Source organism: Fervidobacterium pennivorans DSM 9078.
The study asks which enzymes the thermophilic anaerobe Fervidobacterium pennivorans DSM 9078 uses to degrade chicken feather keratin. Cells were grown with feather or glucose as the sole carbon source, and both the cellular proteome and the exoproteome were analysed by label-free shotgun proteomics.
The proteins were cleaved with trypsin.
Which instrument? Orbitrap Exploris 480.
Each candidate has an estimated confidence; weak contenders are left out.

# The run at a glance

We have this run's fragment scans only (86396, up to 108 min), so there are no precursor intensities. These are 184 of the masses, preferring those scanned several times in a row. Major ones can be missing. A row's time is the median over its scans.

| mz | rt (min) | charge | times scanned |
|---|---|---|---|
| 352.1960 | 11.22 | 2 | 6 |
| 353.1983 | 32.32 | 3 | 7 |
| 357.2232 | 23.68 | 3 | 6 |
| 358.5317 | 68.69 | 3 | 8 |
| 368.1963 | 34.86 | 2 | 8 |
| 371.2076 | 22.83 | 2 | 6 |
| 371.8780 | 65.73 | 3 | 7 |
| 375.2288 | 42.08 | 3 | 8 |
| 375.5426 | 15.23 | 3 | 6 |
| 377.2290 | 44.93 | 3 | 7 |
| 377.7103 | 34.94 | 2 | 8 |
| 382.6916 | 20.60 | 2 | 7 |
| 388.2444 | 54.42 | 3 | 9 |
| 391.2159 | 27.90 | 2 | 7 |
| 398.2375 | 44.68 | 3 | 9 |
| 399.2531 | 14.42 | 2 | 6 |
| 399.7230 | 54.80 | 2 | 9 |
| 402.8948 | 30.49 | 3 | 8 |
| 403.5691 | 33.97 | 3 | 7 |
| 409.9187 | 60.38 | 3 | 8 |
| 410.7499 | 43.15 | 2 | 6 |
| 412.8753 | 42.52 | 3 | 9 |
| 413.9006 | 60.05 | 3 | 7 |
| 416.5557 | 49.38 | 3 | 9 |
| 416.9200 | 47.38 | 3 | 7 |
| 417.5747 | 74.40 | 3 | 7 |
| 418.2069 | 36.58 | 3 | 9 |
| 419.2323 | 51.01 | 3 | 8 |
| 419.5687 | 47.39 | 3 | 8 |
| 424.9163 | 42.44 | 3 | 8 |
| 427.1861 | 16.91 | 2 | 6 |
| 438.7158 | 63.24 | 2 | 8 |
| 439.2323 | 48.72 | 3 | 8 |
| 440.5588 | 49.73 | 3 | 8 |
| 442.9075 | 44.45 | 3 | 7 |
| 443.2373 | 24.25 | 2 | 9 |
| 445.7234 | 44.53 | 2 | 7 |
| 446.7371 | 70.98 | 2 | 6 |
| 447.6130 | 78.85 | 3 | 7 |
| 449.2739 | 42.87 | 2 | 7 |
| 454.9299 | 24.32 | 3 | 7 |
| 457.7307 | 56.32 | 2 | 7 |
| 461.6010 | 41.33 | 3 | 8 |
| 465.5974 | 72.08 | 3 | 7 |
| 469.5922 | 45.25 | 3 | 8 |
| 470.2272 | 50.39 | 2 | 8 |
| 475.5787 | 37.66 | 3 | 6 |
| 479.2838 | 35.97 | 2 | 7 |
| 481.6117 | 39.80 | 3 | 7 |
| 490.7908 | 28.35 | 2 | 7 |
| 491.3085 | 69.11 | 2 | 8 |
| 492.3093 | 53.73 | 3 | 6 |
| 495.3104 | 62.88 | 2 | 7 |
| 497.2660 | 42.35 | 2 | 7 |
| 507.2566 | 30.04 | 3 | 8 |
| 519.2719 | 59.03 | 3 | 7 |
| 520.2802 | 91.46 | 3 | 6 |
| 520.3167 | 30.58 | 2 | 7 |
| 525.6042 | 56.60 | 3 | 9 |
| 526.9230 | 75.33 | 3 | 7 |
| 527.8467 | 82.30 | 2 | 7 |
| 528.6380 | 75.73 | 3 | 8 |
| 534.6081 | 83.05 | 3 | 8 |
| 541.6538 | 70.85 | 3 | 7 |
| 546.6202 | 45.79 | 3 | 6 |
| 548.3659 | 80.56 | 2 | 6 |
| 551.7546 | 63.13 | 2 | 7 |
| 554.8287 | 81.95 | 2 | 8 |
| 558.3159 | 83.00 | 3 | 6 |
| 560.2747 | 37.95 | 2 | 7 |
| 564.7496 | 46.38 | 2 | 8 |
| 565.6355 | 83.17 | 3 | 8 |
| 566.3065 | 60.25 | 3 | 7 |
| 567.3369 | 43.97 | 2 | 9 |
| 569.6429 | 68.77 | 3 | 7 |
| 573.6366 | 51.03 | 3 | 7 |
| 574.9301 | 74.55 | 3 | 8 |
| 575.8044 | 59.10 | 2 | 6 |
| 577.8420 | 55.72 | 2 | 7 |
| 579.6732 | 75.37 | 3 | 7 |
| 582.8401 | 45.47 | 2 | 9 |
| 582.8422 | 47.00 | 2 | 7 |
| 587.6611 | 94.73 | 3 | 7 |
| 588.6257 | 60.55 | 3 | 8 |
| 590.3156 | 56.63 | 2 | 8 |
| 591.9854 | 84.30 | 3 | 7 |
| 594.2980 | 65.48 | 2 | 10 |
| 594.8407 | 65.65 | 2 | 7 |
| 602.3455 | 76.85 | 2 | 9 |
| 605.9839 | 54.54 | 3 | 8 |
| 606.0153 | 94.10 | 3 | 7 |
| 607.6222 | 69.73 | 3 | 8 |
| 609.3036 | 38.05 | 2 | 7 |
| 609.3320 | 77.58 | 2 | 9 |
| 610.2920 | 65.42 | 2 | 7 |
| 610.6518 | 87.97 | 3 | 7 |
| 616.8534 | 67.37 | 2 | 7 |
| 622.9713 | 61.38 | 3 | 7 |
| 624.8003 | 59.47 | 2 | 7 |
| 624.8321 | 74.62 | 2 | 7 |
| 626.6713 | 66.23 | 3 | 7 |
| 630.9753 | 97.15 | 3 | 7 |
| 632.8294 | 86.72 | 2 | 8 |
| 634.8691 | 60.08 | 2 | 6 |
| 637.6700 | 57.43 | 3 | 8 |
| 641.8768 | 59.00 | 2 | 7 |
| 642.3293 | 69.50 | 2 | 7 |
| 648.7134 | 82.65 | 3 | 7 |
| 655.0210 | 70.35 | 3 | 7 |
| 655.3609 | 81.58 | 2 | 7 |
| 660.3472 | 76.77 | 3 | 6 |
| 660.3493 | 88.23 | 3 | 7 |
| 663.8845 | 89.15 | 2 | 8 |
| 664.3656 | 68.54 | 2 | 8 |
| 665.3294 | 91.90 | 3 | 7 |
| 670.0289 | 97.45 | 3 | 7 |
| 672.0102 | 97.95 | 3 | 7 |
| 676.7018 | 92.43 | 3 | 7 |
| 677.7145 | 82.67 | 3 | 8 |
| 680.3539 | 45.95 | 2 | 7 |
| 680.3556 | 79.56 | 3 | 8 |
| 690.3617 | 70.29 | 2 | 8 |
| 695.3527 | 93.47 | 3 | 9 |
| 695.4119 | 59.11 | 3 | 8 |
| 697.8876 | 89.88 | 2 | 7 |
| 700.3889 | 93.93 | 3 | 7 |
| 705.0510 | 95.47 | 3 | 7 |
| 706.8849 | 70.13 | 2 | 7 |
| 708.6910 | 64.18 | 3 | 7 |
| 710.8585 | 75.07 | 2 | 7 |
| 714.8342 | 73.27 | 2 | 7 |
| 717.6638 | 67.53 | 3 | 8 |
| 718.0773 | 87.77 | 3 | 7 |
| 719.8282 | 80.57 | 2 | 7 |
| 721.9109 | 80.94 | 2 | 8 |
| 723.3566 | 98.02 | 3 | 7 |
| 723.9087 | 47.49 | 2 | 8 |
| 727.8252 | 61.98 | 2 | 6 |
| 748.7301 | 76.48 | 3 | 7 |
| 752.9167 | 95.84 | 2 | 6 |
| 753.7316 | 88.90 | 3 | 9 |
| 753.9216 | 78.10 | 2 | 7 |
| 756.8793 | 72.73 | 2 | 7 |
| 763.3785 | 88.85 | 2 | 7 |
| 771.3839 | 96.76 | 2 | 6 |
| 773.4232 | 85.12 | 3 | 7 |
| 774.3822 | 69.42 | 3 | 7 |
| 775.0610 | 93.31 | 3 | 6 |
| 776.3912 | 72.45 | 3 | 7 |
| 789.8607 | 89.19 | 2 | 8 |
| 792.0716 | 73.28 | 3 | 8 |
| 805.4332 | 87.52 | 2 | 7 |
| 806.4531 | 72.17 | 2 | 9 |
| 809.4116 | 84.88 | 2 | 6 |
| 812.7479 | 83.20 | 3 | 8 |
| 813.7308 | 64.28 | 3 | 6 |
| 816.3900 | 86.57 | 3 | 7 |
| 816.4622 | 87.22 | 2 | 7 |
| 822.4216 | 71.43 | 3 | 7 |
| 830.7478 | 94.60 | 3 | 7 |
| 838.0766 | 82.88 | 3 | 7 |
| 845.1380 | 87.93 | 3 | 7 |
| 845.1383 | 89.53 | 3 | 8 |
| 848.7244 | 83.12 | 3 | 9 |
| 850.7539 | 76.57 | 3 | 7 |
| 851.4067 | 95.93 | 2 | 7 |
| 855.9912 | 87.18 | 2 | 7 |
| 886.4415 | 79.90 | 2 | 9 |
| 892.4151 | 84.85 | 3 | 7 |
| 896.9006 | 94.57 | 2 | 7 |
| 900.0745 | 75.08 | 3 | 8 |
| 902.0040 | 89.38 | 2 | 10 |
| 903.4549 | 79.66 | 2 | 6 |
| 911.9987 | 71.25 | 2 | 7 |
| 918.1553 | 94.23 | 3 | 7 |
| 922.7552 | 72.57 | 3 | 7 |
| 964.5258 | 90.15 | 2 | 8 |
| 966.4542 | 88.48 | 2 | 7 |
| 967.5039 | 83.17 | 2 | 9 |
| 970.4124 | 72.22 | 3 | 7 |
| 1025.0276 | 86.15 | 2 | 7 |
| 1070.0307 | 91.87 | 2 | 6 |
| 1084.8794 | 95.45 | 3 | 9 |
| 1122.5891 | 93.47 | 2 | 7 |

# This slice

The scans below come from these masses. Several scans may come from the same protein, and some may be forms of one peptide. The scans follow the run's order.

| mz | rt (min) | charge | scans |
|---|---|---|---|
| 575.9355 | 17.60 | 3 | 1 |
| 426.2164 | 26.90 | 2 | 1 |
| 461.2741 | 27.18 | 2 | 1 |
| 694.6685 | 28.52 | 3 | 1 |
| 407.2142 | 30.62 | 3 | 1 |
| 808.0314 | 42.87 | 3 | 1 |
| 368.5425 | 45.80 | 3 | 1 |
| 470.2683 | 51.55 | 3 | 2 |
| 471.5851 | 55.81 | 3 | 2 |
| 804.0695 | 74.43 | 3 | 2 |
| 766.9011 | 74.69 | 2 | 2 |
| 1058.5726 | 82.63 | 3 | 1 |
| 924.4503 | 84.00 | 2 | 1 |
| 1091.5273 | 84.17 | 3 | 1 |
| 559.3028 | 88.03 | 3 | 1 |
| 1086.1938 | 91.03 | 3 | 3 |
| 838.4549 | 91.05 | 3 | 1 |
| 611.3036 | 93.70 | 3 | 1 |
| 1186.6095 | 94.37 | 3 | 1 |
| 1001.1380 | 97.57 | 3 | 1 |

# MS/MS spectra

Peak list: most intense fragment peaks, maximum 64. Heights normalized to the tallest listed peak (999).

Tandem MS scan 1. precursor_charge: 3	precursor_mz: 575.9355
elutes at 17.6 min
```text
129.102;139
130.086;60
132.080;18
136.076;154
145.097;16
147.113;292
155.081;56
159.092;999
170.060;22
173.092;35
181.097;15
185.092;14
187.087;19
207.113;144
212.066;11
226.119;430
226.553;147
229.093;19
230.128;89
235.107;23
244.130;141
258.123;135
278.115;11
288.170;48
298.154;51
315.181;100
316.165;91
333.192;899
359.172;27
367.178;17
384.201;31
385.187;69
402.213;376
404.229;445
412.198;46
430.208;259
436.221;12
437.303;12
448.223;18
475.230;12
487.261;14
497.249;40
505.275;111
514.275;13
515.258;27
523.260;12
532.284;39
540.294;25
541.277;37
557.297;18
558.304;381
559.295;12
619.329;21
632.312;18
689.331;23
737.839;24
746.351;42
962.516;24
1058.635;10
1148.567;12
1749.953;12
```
Identified fragments: y1 +K = 147.113 | y5 = 619.329 | y8 +SQK = 962.516 | y10 +GE = 1148.567 | y11 2+ +D = 632.312 | y12 2+ +N = 689.331 | y13 2+ +N = 746.351 | b2 +AY = 235.107 | y1-H2O = 129.102 | y1-NH3 = 130.086 | y13-NH3 2+ = 737.839 | a2 = 207.113 | Imm-Y = 136.076
Peptide: AYNNDGESQKTELEK
Match probability: 0.90
Close rivals: none close
Protein: GLUG motif-containing protein (Ferpe_1998, H9UEV3)

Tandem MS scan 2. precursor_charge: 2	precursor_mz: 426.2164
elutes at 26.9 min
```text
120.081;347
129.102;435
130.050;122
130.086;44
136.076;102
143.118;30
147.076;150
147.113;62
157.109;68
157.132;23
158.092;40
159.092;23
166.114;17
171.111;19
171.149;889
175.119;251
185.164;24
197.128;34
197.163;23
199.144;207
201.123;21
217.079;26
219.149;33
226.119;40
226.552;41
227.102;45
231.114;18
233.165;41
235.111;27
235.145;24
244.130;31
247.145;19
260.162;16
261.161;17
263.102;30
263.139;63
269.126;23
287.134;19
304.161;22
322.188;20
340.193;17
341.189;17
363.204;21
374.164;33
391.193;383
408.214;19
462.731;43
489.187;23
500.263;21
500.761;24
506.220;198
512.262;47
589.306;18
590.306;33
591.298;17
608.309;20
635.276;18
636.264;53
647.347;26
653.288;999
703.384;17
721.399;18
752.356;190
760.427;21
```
Identified fragments: y1 +R = 175.119 | y2 +E = 304.161 | y3 +S = 391.193 | y4 +D = 506.220 | y5 +F = 653.288 | y6 +V = 752.356 | b2 +VV = 199.144 | y1-H2O = 157.109 | y1-NH3 = 158.092 | y2-NH3 = 287.134 | y3-NH3 = 374.164 | y5-H2O = 635.276 | y5-NH3 = 636.264 | a2 = 171.149 | internal SE = 217.079 | internal VF-CO = 219.149 | internal VF = 247.145 | internal FD = 263.102 | Imm-F = 120.081
Peptide: VVFDSER
Match probability: 0.99
Close rivals: none close
Protein: GLUG motif-containing protein (Ferpe_1998, H9UEV3)

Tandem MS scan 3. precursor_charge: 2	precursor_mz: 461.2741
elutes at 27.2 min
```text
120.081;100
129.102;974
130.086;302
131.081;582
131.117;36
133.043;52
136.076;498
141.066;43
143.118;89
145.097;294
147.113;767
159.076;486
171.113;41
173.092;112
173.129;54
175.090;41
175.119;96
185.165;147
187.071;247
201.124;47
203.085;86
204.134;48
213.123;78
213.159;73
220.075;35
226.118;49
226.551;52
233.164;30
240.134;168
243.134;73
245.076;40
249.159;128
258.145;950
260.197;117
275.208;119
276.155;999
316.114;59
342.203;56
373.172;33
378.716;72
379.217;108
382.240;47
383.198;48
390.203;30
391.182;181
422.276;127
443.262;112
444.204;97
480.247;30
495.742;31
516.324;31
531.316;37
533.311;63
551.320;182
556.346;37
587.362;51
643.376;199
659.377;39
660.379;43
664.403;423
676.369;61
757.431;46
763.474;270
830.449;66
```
Identified fragments: y1 +K = 147.113 | y2 +K = 275.208 | y3 +F = 422.276 | y4 +E = 551.320 | y5 +L = 664.403 | y6 +V = 763.474 | y6 2+ = 382.240 | b2 +SA = 159.076 | b3 +V = 258.145 | y1-H2O = 129.102 | y1-NH3 = 130.086 | y4-H2O = 533.311 | b2-H2O = 141.066 | b3-H2O = 240.134 | b7-H2O = 757.431 | b7-H2O 2+ = 379.217 | a2 = 131.081 | internal AV-CO = 143.118 | internal AV = 171.113 | internal VL-CO = 185.165 | internal VL = 213.159 | internal LE = 243.134 | internal VLE = 342.203 | internal LEF = 390.203 | Imm-F = 120.081
Peptide: SAVLEFKK
Match probability: 0.99
Close rivals: none close
Protein: GLUG motif-containing protein (Ferpe_1998, H9UEV3)

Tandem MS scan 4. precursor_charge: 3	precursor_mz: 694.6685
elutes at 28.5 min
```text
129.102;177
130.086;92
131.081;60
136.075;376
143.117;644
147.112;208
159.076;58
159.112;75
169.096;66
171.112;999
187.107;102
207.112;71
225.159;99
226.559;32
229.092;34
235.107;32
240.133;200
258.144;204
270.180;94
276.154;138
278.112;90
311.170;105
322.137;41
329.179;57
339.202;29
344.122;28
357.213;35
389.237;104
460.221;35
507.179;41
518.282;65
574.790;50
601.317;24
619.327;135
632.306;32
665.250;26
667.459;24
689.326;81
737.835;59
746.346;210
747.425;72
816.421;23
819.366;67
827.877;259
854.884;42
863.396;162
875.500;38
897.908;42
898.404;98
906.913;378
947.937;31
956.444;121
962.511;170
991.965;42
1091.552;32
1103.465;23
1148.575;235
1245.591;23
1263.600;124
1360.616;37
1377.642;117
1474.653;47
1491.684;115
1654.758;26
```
Against scan 1, the neutral mass is about 356.20 Da heavier. Shared peaks include that scan's y1, y5, y8, y10, y11 2+, y12 2+ and y13 2+.
Identified fragments: y1 +K = 147.112 | y2 +E = 276.154 | y3 +L = 389.237 | y4 +E = 518.282 | y5 +T = 619.327 | y6 +K = 747.425 | y8 +SQ = 962.511 | y9 +E = 1091.552 | y10 +G = 1148.575 | y10 2+ = 574.790 | y11 +D = 1263.600 | y11 2+ = 632.306 | y12 +N = 1377.642 | y12 2+ = 689.326 | y13 +N = 1491.684 | y13 2+ = 746.346 | y14 +Y = 1654.758 | y14 2+ = 827.877 | y15 2+ +A = 863.396 | y16 2+ +S = 906.913 | y17 2+ +V = 956.444 | y18 2+ +A = 991.965 | b2 +VA = 171.112 | b3 +V = 270.180 | b4 +S = 357.213 | y1-H2O = 129.102 | y1-NH3 = 130.086 | y2-H2O = 258.144 | y5-H2O = 601.317 | y11-H2O = 1245.591 | y12-NH3 = 1360.616 | y13-NH3 = 1474.653 | y13-NH3 2+ = 737.835 | y14-NH3 2+ = 819.366 | y15-NH3 2+ = 854.884 | y16-H2O 2+ = 897.908 | y16-NH3 2+ = 898.404 | y17-NH3 2+ = 947.937 | b4-H2O = 339.202 | b11-NH3 = 1103.465 | a2 = 143.117 | internal SA-CO = 131.081 | internal SA = 159.076 | internal VS-CO = 159.112 | internal VS-H2O = 169.096 | internal VS = 187.107 | internal AY-CO = 207.112 | internal NN = 229.092 | internal AY = 235.107 | internal YN = 278.112 | internal SAY = 322.137 | internal AVSA = 329.179 | internal NND = 344.122 | internal YNND = 507.179 | Imm-Y = 136.075
Peptide: VAVSAYNNDGESQKTELEK
Match probability: 0.99
Close rivals: none close
Protein: GLUG motif-containing protein (Ferpe_1998, H9UEV3)

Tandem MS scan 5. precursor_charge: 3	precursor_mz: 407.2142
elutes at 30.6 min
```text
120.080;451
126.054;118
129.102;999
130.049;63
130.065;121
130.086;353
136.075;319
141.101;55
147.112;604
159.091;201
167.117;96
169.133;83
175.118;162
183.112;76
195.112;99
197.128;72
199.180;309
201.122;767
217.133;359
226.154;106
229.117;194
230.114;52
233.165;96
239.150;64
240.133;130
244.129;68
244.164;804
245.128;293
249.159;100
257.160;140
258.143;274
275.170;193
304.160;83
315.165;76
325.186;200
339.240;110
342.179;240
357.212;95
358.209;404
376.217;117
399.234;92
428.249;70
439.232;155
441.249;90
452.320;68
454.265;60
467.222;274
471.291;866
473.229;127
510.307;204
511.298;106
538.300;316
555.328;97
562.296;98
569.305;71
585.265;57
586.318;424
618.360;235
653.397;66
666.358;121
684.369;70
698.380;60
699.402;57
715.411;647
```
Identified fragments: y1 +K = 147.112 | y2 +Q = 275.170 | y3 +T = 376.217 | y4 +W = 562.296 | b2 +KD = 244.129 | b3 +I = 357.212 | b4 +A = 428.249 | y1-H2O = 129.102 | y1-NH3 = 130.086 | y2-H2O = 257.160 | y2-NH3 = 258.143 | y3-H2O = 358.209 | Imm-W = 159.091
Peptide: KDIATEWTQK
Match probability: 0.99
Close rivals: none close
Protein: GLUG motif-containing protein (Ferpe_1998, H9UEV3)

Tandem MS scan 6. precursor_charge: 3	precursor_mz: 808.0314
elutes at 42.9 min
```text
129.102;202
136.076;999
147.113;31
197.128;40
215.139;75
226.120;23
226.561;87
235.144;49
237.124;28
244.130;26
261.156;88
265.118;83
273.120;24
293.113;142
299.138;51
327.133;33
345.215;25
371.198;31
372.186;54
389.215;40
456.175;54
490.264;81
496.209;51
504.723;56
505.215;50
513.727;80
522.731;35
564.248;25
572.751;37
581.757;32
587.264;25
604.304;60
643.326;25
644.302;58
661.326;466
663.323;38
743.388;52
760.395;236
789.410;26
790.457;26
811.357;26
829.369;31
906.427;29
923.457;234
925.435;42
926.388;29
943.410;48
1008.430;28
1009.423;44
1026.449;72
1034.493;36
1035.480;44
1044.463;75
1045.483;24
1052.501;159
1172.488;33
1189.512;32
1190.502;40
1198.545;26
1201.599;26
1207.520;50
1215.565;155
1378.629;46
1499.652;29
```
Identified fragments: y1 +K = 147.113 | y2 +N = 261.156 | y3 +Q = 389.215 | y4 +T = 490.264 | y5 +N = 604.304 | y6 +G = 661.326 | y7 +V = 760.395 | y8 +Y = 923.457 | y9 +E = 1052.501 | y10 +Y = 1215.565 | y11 +Y = 1378.629 | b7 = 829.369 | b8 +N = 943.410 | b9 +T = 1044.463 | b9 2+ = 522.731 | b10 +Y = 1207.520 | y1-H2O = 129.102 | y2-NH3 = 244.130 | y3-NH3 = 372.186 | y4-NH3 2+ = 237.124 | y6-NH3 = 644.302 | y8-NH3 = 906.427 | y9-H2O = 1034.493 | y9-NH3 = 1035.480 | y10-NH3 = 1198.545 | b7-H2O = 811.357 | b8-NH3 = 926.388 | b9-H2O 2+ = 513.727 | b10-H2O = 1189.512 | b10-NH3 = 1190.502 | b17-H2O 2+ = 1008.430 | a2 = 215.139 | internal TY = 265.118 | internal GNT = 273.120 | internal YE = 293.113 | internal YY-CO = 299.138 | internal YY = 327.133 | internal YYE = 456.175 | Imm-Y = 136.076
Peptide: ELKDNDNNTYYEYVGNTQNK
Match probability: 0.99
Close rivals: none close
Protein: GLUG motif-containing protein (Ferpe_1998, H9UEV3)

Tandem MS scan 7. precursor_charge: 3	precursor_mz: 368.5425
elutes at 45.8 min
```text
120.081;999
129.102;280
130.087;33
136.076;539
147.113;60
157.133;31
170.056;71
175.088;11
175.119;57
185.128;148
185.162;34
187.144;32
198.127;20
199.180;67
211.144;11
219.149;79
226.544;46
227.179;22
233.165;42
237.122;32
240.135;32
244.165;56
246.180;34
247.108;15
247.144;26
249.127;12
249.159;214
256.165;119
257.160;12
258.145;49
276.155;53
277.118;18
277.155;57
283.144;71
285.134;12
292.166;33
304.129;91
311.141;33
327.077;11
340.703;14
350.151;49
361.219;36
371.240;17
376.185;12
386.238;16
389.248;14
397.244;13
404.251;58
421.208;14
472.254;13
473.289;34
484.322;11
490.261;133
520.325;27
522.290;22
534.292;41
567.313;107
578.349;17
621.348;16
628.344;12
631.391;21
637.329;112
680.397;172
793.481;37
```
Identified fragments: y1 +K = 147.113 | y5 = 680.397 | y5 2+ = 340.703 | y6 +I = 793.481 | y6 2+ = 397.244 | b2 +FY = 311.141 | y1-H2O = 129.102 | y1-NH3 = 130.087 | a2 = 283.144 | internal KE-H2O = 240.135 | internal YI-CO = 249.159 | internal KE = 258.145 | internal YI = 277.155 | internal YK = 292.166 | internal YKE = 421.208 | internal IYKE = 534.292 | Imm-F = 120.081 | Imm-Y = 136.076
Peptide: FYIYKELK
Match probability: 0.80
Close rivals: none close
Protein: GLUG motif-containing protein (Ferpe_1998, H9UEV3), if the peptide is right

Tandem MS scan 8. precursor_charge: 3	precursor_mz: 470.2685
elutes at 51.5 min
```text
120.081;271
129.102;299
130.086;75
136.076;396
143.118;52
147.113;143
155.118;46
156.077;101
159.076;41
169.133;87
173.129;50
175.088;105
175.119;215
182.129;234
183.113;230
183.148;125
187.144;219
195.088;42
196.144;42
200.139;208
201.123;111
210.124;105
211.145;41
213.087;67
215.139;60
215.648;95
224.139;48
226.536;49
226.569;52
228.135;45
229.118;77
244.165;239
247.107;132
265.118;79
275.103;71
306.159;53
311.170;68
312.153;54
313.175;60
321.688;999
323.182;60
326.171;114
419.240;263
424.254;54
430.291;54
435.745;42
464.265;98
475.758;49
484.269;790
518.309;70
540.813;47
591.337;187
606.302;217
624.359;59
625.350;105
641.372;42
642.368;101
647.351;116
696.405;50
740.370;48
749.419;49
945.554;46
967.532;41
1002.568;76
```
Identified fragments: y1 +R = 175.119 | y3 +RV = 430.291 | y3 2+ = 215.648 | y5 +PD = 642.368 | y5 2+ = 321.688 | y7 2+ +ID = 435.745 | y8 +P = 967.532 | y8 2+ = 484.269 | y9 2+ +I = 540.813 | y10 2+ +T = 591.337 | b2 +QV = 228.135 | y5-H2O = 624.359 | y5-NH3 2+ = 313.175 | y6-NH3 = 740.370 | y8-NH3 2+ = 475.758 | b2-H2O = 210.124 | b3-H2O = 311.170 | b3-NH3 = 312.153 | b4-H2O = 424.254 | b7-H2O = 749.419 | a2 = 200.139 | p-H2O 3+ = 464.265 | internal VT-CO = 173.129 | internal VT-H2O = 183.113 | internal IP-CO = 183.148 | internal TI-CO = 187.144 | internal VT = 201.123 | internal IP = 211.145 | internal DP = 213.087 | internal TI = 215.139 | internal ID = 229.118 | internal PID = 326.171
Peptide: QVTIPIDPDRVR
Match probability: 0.99
Close rivals: none close
Protein: GLUG motif-containing protein (Ferpe_1998, H9UEV3)

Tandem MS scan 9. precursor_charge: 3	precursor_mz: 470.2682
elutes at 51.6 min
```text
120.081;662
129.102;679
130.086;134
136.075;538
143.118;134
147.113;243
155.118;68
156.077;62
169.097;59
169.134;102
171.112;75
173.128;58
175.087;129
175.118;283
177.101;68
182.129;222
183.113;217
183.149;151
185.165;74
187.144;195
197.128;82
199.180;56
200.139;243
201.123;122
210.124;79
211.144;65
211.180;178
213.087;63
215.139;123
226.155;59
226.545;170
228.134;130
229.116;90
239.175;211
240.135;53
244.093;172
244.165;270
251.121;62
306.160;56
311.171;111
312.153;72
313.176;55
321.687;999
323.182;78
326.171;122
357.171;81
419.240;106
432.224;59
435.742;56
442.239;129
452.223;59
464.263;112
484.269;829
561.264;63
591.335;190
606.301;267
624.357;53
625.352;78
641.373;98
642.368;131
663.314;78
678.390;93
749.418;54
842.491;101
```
The same precursor as scan 8 and at about the same time. Recurring here: scan 8's b2, y1, y5, y5 2+, y7 2+, y8 2+ and y10 2+.
Identified fragments: y1 +R = 175.118 | y5 = 642.368 | y5 2+ = 321.687 | y7 2+ +ID = 435.742 | y8 2+ +P = 484.269 | y10 2+ +TI = 591.335 | b2 +QV = 228.134 | y5-H2O = 624.357 | y5-NH3 2+ = 313.176 | b2-H2O = 210.124 | b3-H2O = 311.171 | b3-NH3 = 312.153 | b7-H2O = 749.418 | a2 = 200.139 | p-H2O 3+ = 464.263 | internal PID = 326.171
Peptide: QVTIPIDPDRVR
Match probability: 0.90
Close rivals: none close
Protein: GLUG motif-containing protein (Ferpe_1998, H9UEV3)

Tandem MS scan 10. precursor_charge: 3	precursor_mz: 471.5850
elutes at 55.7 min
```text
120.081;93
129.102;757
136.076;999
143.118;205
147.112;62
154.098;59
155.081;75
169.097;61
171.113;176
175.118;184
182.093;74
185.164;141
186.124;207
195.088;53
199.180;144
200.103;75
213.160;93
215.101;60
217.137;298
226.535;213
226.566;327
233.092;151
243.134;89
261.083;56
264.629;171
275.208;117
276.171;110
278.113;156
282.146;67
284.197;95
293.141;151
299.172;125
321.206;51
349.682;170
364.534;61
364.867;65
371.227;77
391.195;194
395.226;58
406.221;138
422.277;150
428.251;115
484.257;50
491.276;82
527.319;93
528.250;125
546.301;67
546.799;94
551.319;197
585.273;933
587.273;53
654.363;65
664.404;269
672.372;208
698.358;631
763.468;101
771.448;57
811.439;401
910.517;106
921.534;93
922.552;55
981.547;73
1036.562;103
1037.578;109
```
Relative to scan 3, this peptide measures about 491.20 Da heavier. Shared peaks include that scan's y1, y2, y3, y4, y5 and y6.
Identified fragments: y1 +K = 147.112 | y2 +K = 275.208 | y3 +F = 422.277 | y4 +E = 551.319 | y5 +L = 664.404 | y6 +V = 763.468 | y8 +SA = 921.534 | y9 +D = 1036.562 | b2 +YN = 278.113 | y1-H2O = 129.102 | b2-NH3 = 261.083 | internal AVL = 284.197 | internal SAVL = 371.227 | Imm-F = 120.081 | Imm-Y = 136.076
Peptide: YNVDSAVLEFKK
Match probability: 0.99
Close rivals: none close
Protein: GLUG motif-containing protein (Ferpe_1998, H9UEV3)

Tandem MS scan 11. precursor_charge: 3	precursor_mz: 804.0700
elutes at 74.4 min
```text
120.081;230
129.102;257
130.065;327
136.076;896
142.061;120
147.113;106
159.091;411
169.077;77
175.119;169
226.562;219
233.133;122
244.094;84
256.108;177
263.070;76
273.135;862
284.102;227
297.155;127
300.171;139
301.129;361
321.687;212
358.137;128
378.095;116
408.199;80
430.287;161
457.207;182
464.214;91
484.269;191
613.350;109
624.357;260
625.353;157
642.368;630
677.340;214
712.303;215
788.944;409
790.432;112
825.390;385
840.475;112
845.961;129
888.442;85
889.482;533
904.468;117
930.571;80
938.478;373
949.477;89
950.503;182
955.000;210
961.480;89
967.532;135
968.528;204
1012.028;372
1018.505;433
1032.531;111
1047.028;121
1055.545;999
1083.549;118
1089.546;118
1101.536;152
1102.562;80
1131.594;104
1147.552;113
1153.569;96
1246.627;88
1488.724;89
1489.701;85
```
Relative to scan 8, this peptide measures about 1001.40 Da heavier. Recurring here: scan 8's y1, y3, y5, y5 2+, y8 and y8 2+.
Identified fragments: y1 +R = 175.119 | y3 +RV = 430.287 | y5 +PD = 642.368 | y5 2+ = 321.687 | y8 +PID = 967.532 | y8 2+ = 484.269 | y14 2+ = 788.944 | y15 2+ +N = 845.961 | y16 2+ +S = 889.482 | y17 2+ +M = 955.000 | y18 2+ +N = 1012.028 | y19 2+ +S = 1055.545 | b2 +NW = 301.129 | y5-H2O = 624.357 | y8-NH3 = 950.503 | y19-NH3 2+ = 1047.028 | b2-NH3 = 284.102 | a2 = 273.135 | internal PAQ = 297.155 | Imm-W = 159.091
Peptide: NWSNMSNPAQVTIPIDPDRVR
Match probability: 0.99
Close rivals: none close
Protein: GLUG motif-containing protein (Ferpe_1998, H9UEV3)

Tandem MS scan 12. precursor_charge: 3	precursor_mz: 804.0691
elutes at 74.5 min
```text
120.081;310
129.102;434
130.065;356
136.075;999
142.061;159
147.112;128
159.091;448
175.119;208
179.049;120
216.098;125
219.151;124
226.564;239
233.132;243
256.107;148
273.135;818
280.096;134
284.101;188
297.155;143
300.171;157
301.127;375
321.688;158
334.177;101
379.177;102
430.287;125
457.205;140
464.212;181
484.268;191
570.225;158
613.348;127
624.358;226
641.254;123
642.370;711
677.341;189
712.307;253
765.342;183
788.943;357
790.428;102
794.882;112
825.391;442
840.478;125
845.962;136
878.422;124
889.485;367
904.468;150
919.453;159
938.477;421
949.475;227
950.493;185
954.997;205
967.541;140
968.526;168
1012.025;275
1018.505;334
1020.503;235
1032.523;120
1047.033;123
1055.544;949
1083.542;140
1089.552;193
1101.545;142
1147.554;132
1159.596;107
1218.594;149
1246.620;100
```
The same precursor as scan 11 and at about the same time. The peaks in common include scan 11's y8, y8 2+, y14 2+, y15 2+, y16 2+, y17 2+, y18 2+ and y19 2+.
Identified fragments: y1 +R = 175.119 | y3 +RV = 430.287 | y5 +PD = 642.370 | y5 2+ = 321.688 | y8 +PID = 967.541 | y8 2+ = 484.268 | y14 2+ = 788.943 | y15 2+ +N = 845.962 | y16 2+ +S = 889.485 | y17 2+ +M = 954.997 | y18 2+ +N = 1012.025 | y19 2+ +S = 1055.544 | b2 +NW = 301.127 | y5-H2O = 624.358 | y8-NH3 = 950.493 | y19-NH3 2+ = 1047.033 | b2-NH3 = 284.101 | a2 = 273.135 | internal PAQ = 297.155 | Imm-W = 159.091
Peptide: NWSNMSNPAQVTIPIDPDRVR
Match probability: 0.99
Close rivals: none close
Protein: GLUG motif-containing protein (Ferpe_1998, H9UEV3)

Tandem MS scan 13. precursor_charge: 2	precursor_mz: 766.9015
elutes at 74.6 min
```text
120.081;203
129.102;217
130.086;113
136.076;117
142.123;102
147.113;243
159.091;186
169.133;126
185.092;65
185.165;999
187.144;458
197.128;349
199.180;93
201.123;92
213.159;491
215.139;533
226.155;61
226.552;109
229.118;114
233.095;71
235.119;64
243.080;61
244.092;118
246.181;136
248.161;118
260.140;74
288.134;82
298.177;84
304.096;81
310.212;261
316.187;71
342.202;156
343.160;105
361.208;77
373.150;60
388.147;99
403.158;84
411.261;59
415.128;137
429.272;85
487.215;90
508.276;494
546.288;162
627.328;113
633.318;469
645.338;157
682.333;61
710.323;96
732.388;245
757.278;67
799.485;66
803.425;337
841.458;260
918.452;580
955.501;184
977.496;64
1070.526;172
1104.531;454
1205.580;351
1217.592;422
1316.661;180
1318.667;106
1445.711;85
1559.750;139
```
Identified fragments: y1 +K = 147.113 | y2 +V = 246.181 | y3 +D = 361.208 | y5 +GQ = 546.288 | y6 +S = 633.318 | y7 +V = 732.388 | y8 +A = 803.425 | y9 +D = 918.452 | y10 +W = 1104.531 | y11 +T = 1205.580 | y12 +L = 1318.667 | b2 +LT = 215.139 | b4 +LT = 429.272 | y1-H2O = 129.102 | y1-NH3 = 130.086 | b2-H2O = 197.128 | b3-H2O = 310.212 | b4-H2O = 411.261 | a2 = 187.144 | internal QD = 244.092 | internal TW-CO = 260.140 | internal TW = 288.134 | internal TLT-H2O = 298.177 | internal TLT = 316.187 | internal QDV = 343.160 | internal WDA = 373.150 | internal SGQD = 388.147 | internal TWD = 403.158 | Imm-W = 159.091
Peptide: LTLTWDAVSGQDVK
Match probability: 0.99
Close rivals: none close
Protein: GLUG motif-containing protein (Ferpe_1998, H9UEV3)

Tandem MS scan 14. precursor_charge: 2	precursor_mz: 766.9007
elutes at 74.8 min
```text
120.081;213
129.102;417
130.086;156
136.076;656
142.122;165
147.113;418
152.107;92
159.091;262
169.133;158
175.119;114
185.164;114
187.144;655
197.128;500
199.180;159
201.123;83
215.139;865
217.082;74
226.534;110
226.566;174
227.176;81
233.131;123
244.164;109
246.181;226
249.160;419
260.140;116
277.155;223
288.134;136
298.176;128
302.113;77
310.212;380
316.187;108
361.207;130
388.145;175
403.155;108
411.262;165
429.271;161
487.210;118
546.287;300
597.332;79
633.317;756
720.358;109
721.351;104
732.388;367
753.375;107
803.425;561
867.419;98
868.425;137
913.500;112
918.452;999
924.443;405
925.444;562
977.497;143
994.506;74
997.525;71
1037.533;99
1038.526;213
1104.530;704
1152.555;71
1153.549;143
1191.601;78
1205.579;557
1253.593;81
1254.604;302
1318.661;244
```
The same precursor as scan 13 and at about the same time. The peaks in common include that scan's y5, y6, y7, y8, y9, y10, y11 and y12.
Identified fragments: y1 +K = 147.113 | y2 +V = 246.181 | y3 +D = 361.207 | y5 +GQ = 546.287 | y6 +S = 633.317 | y7 +V = 732.388 | y8 +A = 803.425 | y9 +D = 918.452 | y10 +W = 1104.530 | y11 +T = 1205.579 | y12 +L = 1318.661 | b2 +LT = 215.139 | b4 +LT = 429.271 | y1-H2O = 129.102 | y1-NH3 = 130.086 | b2-H2O = 197.128 | b3-H2O = 310.212 | b4-H2O = 411.262 | a2 = 187.144 | internal TW-CO = 260.140 | internal TW = 288.134 | internal TLT-H2O = 298.176 | internal WD = 302.113 | internal TLT = 316.187 | internal SGQD = 388.145 | Imm-W = 159.091
Peptide: LTLTWDAVSGQDVK
Match probability: 0.99
Close rivals: none close
Protein: GLUG motif-containing protein (Ferpe_1998, H9UEV3)
Likely also present: LYTDIGFSEELSR, charge 2, m/z 765.37; its peaks: y1 = 175.119 | b2 = 277.155 | y7 = 867.419 | y8 = 924.443 | y10 = 1152.555 | y11 = 1253.593

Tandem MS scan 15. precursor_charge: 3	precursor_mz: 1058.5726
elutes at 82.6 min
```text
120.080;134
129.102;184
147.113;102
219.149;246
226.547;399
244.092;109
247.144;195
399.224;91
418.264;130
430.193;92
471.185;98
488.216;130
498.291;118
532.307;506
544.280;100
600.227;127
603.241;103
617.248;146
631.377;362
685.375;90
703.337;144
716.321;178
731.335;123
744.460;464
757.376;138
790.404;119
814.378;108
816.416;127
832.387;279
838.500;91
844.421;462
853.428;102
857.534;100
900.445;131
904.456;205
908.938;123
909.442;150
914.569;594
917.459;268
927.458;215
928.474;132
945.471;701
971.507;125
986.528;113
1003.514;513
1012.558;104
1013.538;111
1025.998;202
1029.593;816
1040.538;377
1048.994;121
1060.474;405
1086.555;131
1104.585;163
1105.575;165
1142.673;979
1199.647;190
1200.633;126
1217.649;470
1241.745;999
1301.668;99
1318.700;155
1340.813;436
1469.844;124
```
Identified fragments: y1 +K = 147.113 | y4 +GTL = 418.264 | y5 +N = 532.307 | y6 +V = 631.377 | y7 +L = 744.460 | y8 +I = 857.534 | y9 +G = 914.569 | y10 +D = 1029.593 | y11 +I = 1142.673 | y12 +V = 1241.745 | y13 +V = 1340.813 | y14 +E = 1469.844 | b2 +VF = 247.144 | b7 = 790.404 | b8 +N = 904.456 | b9 +V = 1003.514 | b11 +TI = 1217.649 | b12 +T = 1318.700 | b17 2+ = 917.459 | y1-H2O = 129.102 | y10-NH3 = 1012.558 | b10-H2O = 1086.555 | b10-NH3 2+ = 544.280 | b11-H2O = 1199.647 | b11-NH3 = 1200.633 | b12-NH3 = 1301.668 | b16-NH3 2+ = 844.421 | b17-NH3 2+ = 908.938 | a2 = 219.149 | internal EN = 244.092 | internal IDGI = 399.224 | Imm-F = 120.080 | b17-NH3 2+ isotope = 909.442
Peptide: VFTGQKENVTITTGNNEVVIDGILVNGTLK
Match probability: 0.99
Close rivals: none close
Protein: GLUG motif-containing protein (Ferpe_1998, H9UEV3)

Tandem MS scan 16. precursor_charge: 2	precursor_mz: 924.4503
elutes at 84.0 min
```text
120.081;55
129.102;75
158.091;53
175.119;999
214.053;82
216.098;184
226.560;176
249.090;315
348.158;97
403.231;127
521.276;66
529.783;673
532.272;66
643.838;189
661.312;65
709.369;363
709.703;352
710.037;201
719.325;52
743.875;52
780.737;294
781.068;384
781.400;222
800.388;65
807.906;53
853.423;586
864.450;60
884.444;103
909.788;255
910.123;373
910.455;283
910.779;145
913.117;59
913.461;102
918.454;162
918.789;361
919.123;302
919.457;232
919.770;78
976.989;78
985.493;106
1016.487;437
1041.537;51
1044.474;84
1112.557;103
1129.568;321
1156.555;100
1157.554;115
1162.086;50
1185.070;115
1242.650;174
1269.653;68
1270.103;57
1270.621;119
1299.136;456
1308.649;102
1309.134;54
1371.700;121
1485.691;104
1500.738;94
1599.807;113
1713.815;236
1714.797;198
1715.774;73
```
Identified fragments: y1 +R = 175.119 | y7 = 853.423 | y8 +Y = 1016.487 | y9 +L = 1129.568 | y10 +L = 1242.650 | y11 +E = 1371.700 | y12 +E = 1500.738 | y13 +V = 1599.807 | b2 +TM(ox) = 249.090 | b3 +V = 348.158 | b6 +EEL = 719.325 | y1-NH3 = 158.091 | y4-NH3 = 521.276
Peptide: TM(ox)VEELLYPSMYTVR
Match probability: 0.99
Close rivals: none close
Protein: GLUG motif-containing protein (Ferpe_1998, H9UEV3)

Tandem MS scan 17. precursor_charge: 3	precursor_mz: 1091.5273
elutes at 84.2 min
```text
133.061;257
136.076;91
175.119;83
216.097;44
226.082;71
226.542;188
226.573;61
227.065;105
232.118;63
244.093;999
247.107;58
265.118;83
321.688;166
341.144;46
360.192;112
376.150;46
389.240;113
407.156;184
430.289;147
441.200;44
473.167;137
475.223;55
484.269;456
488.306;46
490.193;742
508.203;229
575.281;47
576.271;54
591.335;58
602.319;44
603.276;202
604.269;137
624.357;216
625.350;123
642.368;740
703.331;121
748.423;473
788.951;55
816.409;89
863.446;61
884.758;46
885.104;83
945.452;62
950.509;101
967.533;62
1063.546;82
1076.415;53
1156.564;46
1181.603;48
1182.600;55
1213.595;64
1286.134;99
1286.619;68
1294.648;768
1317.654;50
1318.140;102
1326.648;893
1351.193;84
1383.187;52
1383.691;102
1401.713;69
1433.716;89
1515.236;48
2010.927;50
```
Against scan 11, the neutral mass is about 862.37 Da heavier. Recurring here: that scan's y1, y3, y5, y5 2+, y8, y8 2+ and y14 2+.
Identified fragments: y1 +R = 175.119 | y3 +RV = 430.289 | y5 +PD = 642.368 | y5 2+ = 321.688 | y8 +PID = 967.533 | y8 2+ = 484.269 | y10 2+ +TI = 591.335 | y14 2+ = 788.951 | y19 2+ = 1063.546 | y21 2+ +NW = 1213.595 | y23 2+ +PE = 1326.648 | y24 2+ +I = 1383.187 | y25 2+ +T = 1433.716 | y26 2+ +Y = 1515.236 | b2 +DQ = 244.093 | b3 +Y = 407.156 | b4 +T = 508.203 | y5-H2O = 624.357 | y8-NH3 = 950.509 | y21-CH4SO 2+ = 1181.603 | y23-CH4SO 2+ = 1294.648 | y23-NH3 2+ = 1318.140 | y24-CH4SO 2+ = 1351.193 | y25-CH4SO 2+ = 1401.713 | b2-H2O = 226.082 | b2-NH3 = 227.065 | b4-H2O = 490.193 | b5-H2O = 603.276 | a2 = 216.097 | internal YT-H2O = 247.107 | internal YT = 265.118 | internal PEN = 341.144 | internal IDPD = 441.200 | Imm-Y = 136.076 | y24 2+ isotope = 1383.691
Peptide: DQYTIPENWSNM(ox)SNPAQVTIPIDPDRVR
Match probability: 0.90
Close rivals: none close
Protein: GLUG motif-containing protein (Ferpe_1998, H9UEV3)

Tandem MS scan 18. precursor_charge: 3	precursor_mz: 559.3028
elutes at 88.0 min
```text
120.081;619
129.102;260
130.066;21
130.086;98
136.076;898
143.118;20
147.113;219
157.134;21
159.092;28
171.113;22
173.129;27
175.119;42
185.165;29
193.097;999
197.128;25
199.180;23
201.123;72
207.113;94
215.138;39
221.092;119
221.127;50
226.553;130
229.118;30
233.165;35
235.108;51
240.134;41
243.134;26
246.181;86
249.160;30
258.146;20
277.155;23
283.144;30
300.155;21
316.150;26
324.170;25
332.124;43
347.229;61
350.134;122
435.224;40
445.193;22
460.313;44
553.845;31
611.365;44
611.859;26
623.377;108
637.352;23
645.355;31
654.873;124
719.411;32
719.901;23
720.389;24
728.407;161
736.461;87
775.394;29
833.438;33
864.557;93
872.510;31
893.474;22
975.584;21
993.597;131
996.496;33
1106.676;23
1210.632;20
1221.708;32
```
Identified fragments: y1 +K = 147.113 | y2 +V = 246.181 | y3 +T = 347.229 | y4 +L = 460.313 | y5 +Y = 623.377 | y6 +I = 736.461 | y7 +K = 864.557 | y8 +E = 993.597 | y9 +I = 1106.676 | y9 2+ = 553.845 | y10 +D = 1221.708 | y11 2+ +S = 654.873 | y12 2+ +F = 728.407 | b2 +GY = 221.092 | y1-H2O = 129.102 | y1-NH3 = 130.086 | y8-H2O = 975.584 | y12-NH3 2+ = 719.901 | a2 = 193.097 | internal TV-CO = 173.129 | internal LT-H2O = 197.128 | internal TV = 201.123 | internal FS-CO = 207.113 | internal LT = 215.138 | internal DI = 229.118 | internal FS = 235.108 | internal EK-H2O = 240.134 | internal IE = 243.134 | internal IY-CO = 249.160 | internal EK = 258.146 | internal IY = 277.155 | internal SDI = 316.150 | internal FSD-H2O = 332.124 | internal FSD = 350.134 | internal SDIE = 445.193 | Imm-F = 120.081 | Imm-Y = 136.076
Peptide: GYFSDIEKIYLTVK
Match probability: 0.99
Close rivals: none close
Protein: GLUG motif-containing protein (Ferpe_1998, H9UEV3)

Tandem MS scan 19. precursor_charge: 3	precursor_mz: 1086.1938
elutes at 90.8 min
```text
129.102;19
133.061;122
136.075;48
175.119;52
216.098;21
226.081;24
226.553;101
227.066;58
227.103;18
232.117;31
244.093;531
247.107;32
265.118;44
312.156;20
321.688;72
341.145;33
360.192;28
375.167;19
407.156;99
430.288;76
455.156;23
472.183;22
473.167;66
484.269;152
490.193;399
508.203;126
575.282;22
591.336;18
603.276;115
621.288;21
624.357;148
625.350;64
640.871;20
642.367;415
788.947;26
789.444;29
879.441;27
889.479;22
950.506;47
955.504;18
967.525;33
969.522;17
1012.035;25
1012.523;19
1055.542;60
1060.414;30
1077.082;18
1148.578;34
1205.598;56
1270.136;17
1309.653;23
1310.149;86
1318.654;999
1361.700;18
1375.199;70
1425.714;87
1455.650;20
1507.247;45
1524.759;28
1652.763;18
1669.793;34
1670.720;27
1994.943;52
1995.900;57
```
Against scan 17, this peptide measures about 16.00 Da lighter. Recurring here: that scan's y1, y3, y5, y5 2+, y8, y8 2+, y10 2+ and y14 2+. Moved by the same mass, divided by the ion's charge: scan 17's y19 2+ to 1055.542, y21 2+ to 1205.598, y23 2+ to 1318.654, y24 2+ to 1375.199, y25 2+ to 1425.714.
Identified fragments: y1 +R = 175.119 | y3 +RV = 430.288 | y5 +PD = 642.367 | y5 2+ = 321.688 | y8 +PID = 967.525 | y8 2+ = 484.269 | y10 2+ +TI = 591.336 | y11 2+ +V = 640.871 | y14 2+ +PAQ = 788.947 | y16 2+ +SN = 889.479 | y19 2+ +SNM = 1055.542 | y20 2+ +W = 1148.578 | y21 2+ +N = 1205.598 | y23 2+ +PE = 1318.654 | y24 2+ +I = 1375.199 | y25 2+ +T = 1425.714 | y26 2+ +Y = 1507.247 | b2 +DQ = 244.093 | b3 +Y = 407.156 | b4 +T = 508.203 | b5 +I = 621.288 | y5-H2O = 624.357 | y8-NH3 = 950.506 | y23-H2O 2+ = 1309.653 | y23-NH3 2+ = 1310.149 | b2-H2O = 226.081 | b2-NH3 = 227.066 | b4-H2O = 490.193 | b5-H2O = 603.276 | a2 = 216.098 | internal PE = 227.103 | internal YT-H2O = 247.107 | internal YT = 265.118 | internal PEN = 341.145 | Imm-Y = 136.075 | y14 2+ isotope = 789.444
Peptide: DQYTIPENWSNMSNPAQVTIPIDPDRVR
Match probability: 0.99
Close rivals: none close
Protein: GLUG motif-containing protein (Ferpe_1998, H9UEV3)

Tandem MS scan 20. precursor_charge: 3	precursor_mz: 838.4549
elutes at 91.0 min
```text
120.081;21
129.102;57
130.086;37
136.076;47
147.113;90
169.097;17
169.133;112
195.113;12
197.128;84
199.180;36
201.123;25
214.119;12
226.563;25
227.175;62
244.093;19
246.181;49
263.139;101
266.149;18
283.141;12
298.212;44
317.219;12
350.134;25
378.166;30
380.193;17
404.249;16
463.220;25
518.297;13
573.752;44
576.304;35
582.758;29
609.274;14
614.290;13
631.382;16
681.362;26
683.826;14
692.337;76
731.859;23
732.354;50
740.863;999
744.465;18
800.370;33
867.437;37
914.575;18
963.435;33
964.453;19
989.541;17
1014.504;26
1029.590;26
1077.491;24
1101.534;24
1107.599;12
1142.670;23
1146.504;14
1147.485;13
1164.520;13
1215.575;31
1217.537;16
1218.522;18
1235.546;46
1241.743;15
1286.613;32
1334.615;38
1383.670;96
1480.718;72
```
Against scan 15, this peptide measures about 660.35 Da lighter. Shared peaks include that scan's y1, y6, y7, y9, y10, y11 and y12.
Identified fragments: y1 +K = 147.113 | y6 = 631.382 | y7 +L = 744.465 | y9 +GI = 914.575 | y10 +D = 1029.590 | y11 +I = 1142.670 | y12 +V = 1241.743 | b2 +EN = 244.093 | y1-H2O = 129.102 | y1-NH3 = 130.086 | y4-NH3 2+ = 201.123
Peptide: ENVTITTGNNEVVIDGILVNGTLK
Match probability: 0.90
Close rivals: none close
Protein: GLUG motif-containing protein (Ferpe_1998, H9UEV3)

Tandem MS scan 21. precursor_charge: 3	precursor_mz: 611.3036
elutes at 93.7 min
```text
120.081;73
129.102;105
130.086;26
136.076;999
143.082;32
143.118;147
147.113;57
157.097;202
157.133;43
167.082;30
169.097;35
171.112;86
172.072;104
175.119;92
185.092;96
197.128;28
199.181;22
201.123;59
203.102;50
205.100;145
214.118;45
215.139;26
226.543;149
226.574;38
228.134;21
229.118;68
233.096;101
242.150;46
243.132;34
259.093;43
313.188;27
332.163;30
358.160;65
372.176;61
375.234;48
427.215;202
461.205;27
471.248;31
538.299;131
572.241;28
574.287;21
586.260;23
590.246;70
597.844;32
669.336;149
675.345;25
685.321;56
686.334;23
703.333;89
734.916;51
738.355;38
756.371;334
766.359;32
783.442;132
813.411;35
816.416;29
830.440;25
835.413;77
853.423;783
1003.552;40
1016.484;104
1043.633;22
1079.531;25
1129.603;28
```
Against scan 16, this peptide measures about 16.00 Da lighter. Recurring here: that scan's y1, y7 and y8. Shifted by that mass: scan 16's b2 to 233.096, b3 to 332.163, b6 to 703.333.
Identified fragments: y1 +R = 175.119 | y3 +TV = 375.234 | y4 +Y = 538.299 | y5 +M = 669.336 | y6 +S = 756.371 | y7 +P = 853.423 | y7 2+ = 427.215 | y8 +Y = 1016.484 | b2 +TM = 233.096 | b3 +V = 332.163 | b4 +E = 461.205 | b5 +E = 590.246 | b6 +L = 703.333 | b7 +L = 816.416 | y6-H2O = 738.355 | y7-H2O = 835.413 | b5-H2O = 572.241 | b6-H2O = 685.321 | a2 = 205.100 | internal PS-CO = 157.097 | internal PS-H2O = 167.082 | internal PS = 185.092 | internal TV = 201.123 | internal EL-CO = 215.139 | internal VE = 229.118 | internal EL = 243.132 | internal EE = 259.093 | internal VEE = 358.160 | internal EEL = 372.176 | internal VEEL = 471.248 | Imm-Y = 136.076
Peptide: TMVEELLYPSMYTVR
Match probability: 0.99
Close rivals: none close
Protein: GLUG motif-containing protein (Ferpe_1998, H9UEV3)

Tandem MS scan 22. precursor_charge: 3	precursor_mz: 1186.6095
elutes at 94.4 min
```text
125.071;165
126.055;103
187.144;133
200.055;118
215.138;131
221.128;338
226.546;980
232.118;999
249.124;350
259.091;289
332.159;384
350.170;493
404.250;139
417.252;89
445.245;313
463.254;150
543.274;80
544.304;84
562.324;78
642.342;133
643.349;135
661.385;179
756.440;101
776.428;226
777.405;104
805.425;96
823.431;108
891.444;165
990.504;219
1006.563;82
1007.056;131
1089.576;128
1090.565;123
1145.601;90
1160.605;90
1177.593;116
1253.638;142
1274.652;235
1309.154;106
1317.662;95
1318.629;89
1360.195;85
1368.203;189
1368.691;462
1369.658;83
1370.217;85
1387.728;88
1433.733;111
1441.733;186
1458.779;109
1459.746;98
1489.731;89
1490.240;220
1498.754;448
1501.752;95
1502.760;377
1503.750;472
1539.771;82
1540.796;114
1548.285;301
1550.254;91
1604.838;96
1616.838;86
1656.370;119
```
Identified fragments: y4 = 404.250 | y6 +KE = 661.385 | y7 +D = 776.428 | y8 +D = 891.444 | y9 +V = 990.504 | y10 +V = 1089.576 | y11 +A = 1160.605 | y12 +N = 1274.652 | y13 +I = 1387.728 | y14 +A = 1458.779 | y19 2+ = 1006.563 | y21 2+ +YD = 1145.601 | y23 2+ +SE = 1253.638 | y24 2+ +Q = 1317.662 | y25 2+ +T = 1368.203 | y26 2+ +F = 1441.733 | y27 2+ +N = 1498.754 | y28 2+ +V = 1548.285 | y29 2+ +I = 1604.838 | b2 +TF = 249.124 | b3 +T = 350.170 | b4 +I = 463.254 | b5 +V = 562.324 | b7 +NF = 823.431 | y24-NH3 2+ = 1309.154 | y27-H2O 2+ = 1489.731 | y27-NH3 2+ = 1490.240 | y28-NH3 2+ = 1539.771 | b3-H2O = 332.159 | b4-H2O = 445.245 | b5-H2O = 544.304 | b7-H2O = 805.425 | a2 = 221.128 | internal TI-CO = 187.144 | internal TI = 215.138 | y19 2+ isotope = 1007.056
Peptide: TFTIVNFTQSEYDRINGIAINAVVDDKESGLK
Match probability: 0.99
Close rivals: none close
Protein: GLUG motif-containing protein (Ferpe_1998, H9UEV3)

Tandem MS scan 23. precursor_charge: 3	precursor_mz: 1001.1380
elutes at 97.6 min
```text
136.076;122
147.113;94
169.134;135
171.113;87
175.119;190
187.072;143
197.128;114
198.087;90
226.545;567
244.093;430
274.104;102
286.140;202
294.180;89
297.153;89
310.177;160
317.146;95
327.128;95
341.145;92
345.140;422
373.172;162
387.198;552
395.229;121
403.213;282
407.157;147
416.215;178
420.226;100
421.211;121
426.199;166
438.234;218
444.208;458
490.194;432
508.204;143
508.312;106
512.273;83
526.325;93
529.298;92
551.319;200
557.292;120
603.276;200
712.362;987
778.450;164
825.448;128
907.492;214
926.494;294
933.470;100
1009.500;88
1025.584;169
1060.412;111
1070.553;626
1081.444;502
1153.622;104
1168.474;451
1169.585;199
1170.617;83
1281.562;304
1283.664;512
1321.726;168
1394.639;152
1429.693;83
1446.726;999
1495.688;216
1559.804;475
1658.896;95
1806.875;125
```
Against scan 19, this peptide measures about 255.17 Da lighter. Shared peaks include that scan's b2, b3, b4 and y1. Moved by the same mass: scan 19's y5 to 387.198 (y3 here), y8 to 712.362 (y6 here).
Identified fragments: y1 +R = 175.119 | y3 +PD = 387.198 | y6 +PID = 712.362 | y7 +I = 825.448 | y8 +T = 926.494 | y10 +QV = 1153.622 | b2 +DQ = 244.093 | b3 +Y = 407.157 | b4 +T = 508.204 | b4-H2O = 490.194 | b5-H2O = 603.276 | internal PAQ = 297.153 | internal PEN = 341.145 | Imm-Y = 136.076
Peptide: DQYTIPENWSNMSNPAQVTIPIDPDR
Match probability: 0.90
Close rivals: none close
Protein: GLUG motif-containing protein (Ferpe_1998, H9UEV3)

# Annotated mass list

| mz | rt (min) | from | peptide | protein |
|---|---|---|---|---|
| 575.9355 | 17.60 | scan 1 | AYNNDGESQKTELEK | GLUG motif-containing protein (H9UEV3) |
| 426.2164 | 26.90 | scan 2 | VVFDSER | GLUG motif-containing protein (H9UEV3) |
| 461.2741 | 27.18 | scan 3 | SAVLEFKK | GLUG motif-containing protein (H9UEV3) |
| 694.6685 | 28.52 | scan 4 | VAVSAYNNDGESQKTELEK | GLUG motif-containing protein (H9UEV3) |
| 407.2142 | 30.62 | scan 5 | KDIATEWTQK | GLUG motif-containing protein (H9UEV3) |
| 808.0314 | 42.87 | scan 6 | ELKDNDNNTYYEYVGNTQNK | GLUG motif-containing protein (H9UEV3) |
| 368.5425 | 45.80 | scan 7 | FYIYKELK (uncertain) | GLUG motif-containing protein (H9UEV3), if the peptide is right |
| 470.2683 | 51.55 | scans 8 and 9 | QVTIPIDPDRVR | GLUG motif-containing protein (H9UEV3) |
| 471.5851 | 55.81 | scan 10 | YNVDSAVLEFKK | GLUG motif-containing protein (H9UEV3) |
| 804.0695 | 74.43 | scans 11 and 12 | NWSNMSNPAQVTIPIDPDRVR | GLUG motif-containing protein (H9UEV3) |
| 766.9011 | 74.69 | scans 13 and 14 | LTLTWDAVSGQDVK | GLUG motif-containing protein (H9UEV3) |
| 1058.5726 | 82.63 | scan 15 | VFTGQKENVTITTGNNEVVIDGILVNGTLK | GLUG motif-containing protein (H9UEV3) |
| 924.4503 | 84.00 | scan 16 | TM(ox)VEELLYPSMYTVR | GLUG motif-containing protein (H9UEV3) |
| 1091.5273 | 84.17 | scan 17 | DQYTIPENWSNM(ox)SNPAQVTIPIDPDRVR | GLUG motif-containing protein (H9UEV3) |
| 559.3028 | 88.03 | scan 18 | GYFSDIEKIYLTVK | GLUG motif-containing protein (H9UEV3) |
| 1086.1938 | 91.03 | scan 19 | DQYTIPENWSNMSNPAQVTIPIDPDRVR | GLUG motif-containing protein (H9UEV3) |
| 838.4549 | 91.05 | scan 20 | ENVTITTGNNEVVIDGILVNGTLK | GLUG motif-containing protein (H9UEV3) |
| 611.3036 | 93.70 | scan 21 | TMVEELLYPSMYTVR | GLUG motif-containing protein (H9UEV3) |
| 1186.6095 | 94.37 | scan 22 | TFTIVNFTQSEYDRINGIAINAVVDDKESGLK | GLUG motif-containing protein (H9UEV3) |
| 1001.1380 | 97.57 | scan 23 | DQYTIPENWSNMSNPAQVTIPIDPDR | GLUG motif-containing protein (H9UEV3) |

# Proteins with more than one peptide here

- Scans 1, 2, 3, 4, 5, 6, 8, 9, 10, 11, 12, 13, 14, 15, 16, 17, 18, 19, 20, 21, 22 and 23: 17 peptides of GLUG motif-containing protein (Ferpe_1998, H9UEV3). These scans cover residues 52-65, 109-138, 151-171, 180-194, 203-230, 236-242, 294-345, 375-388 and 428-446 of its 785 residues. Scan 7 may belong here too.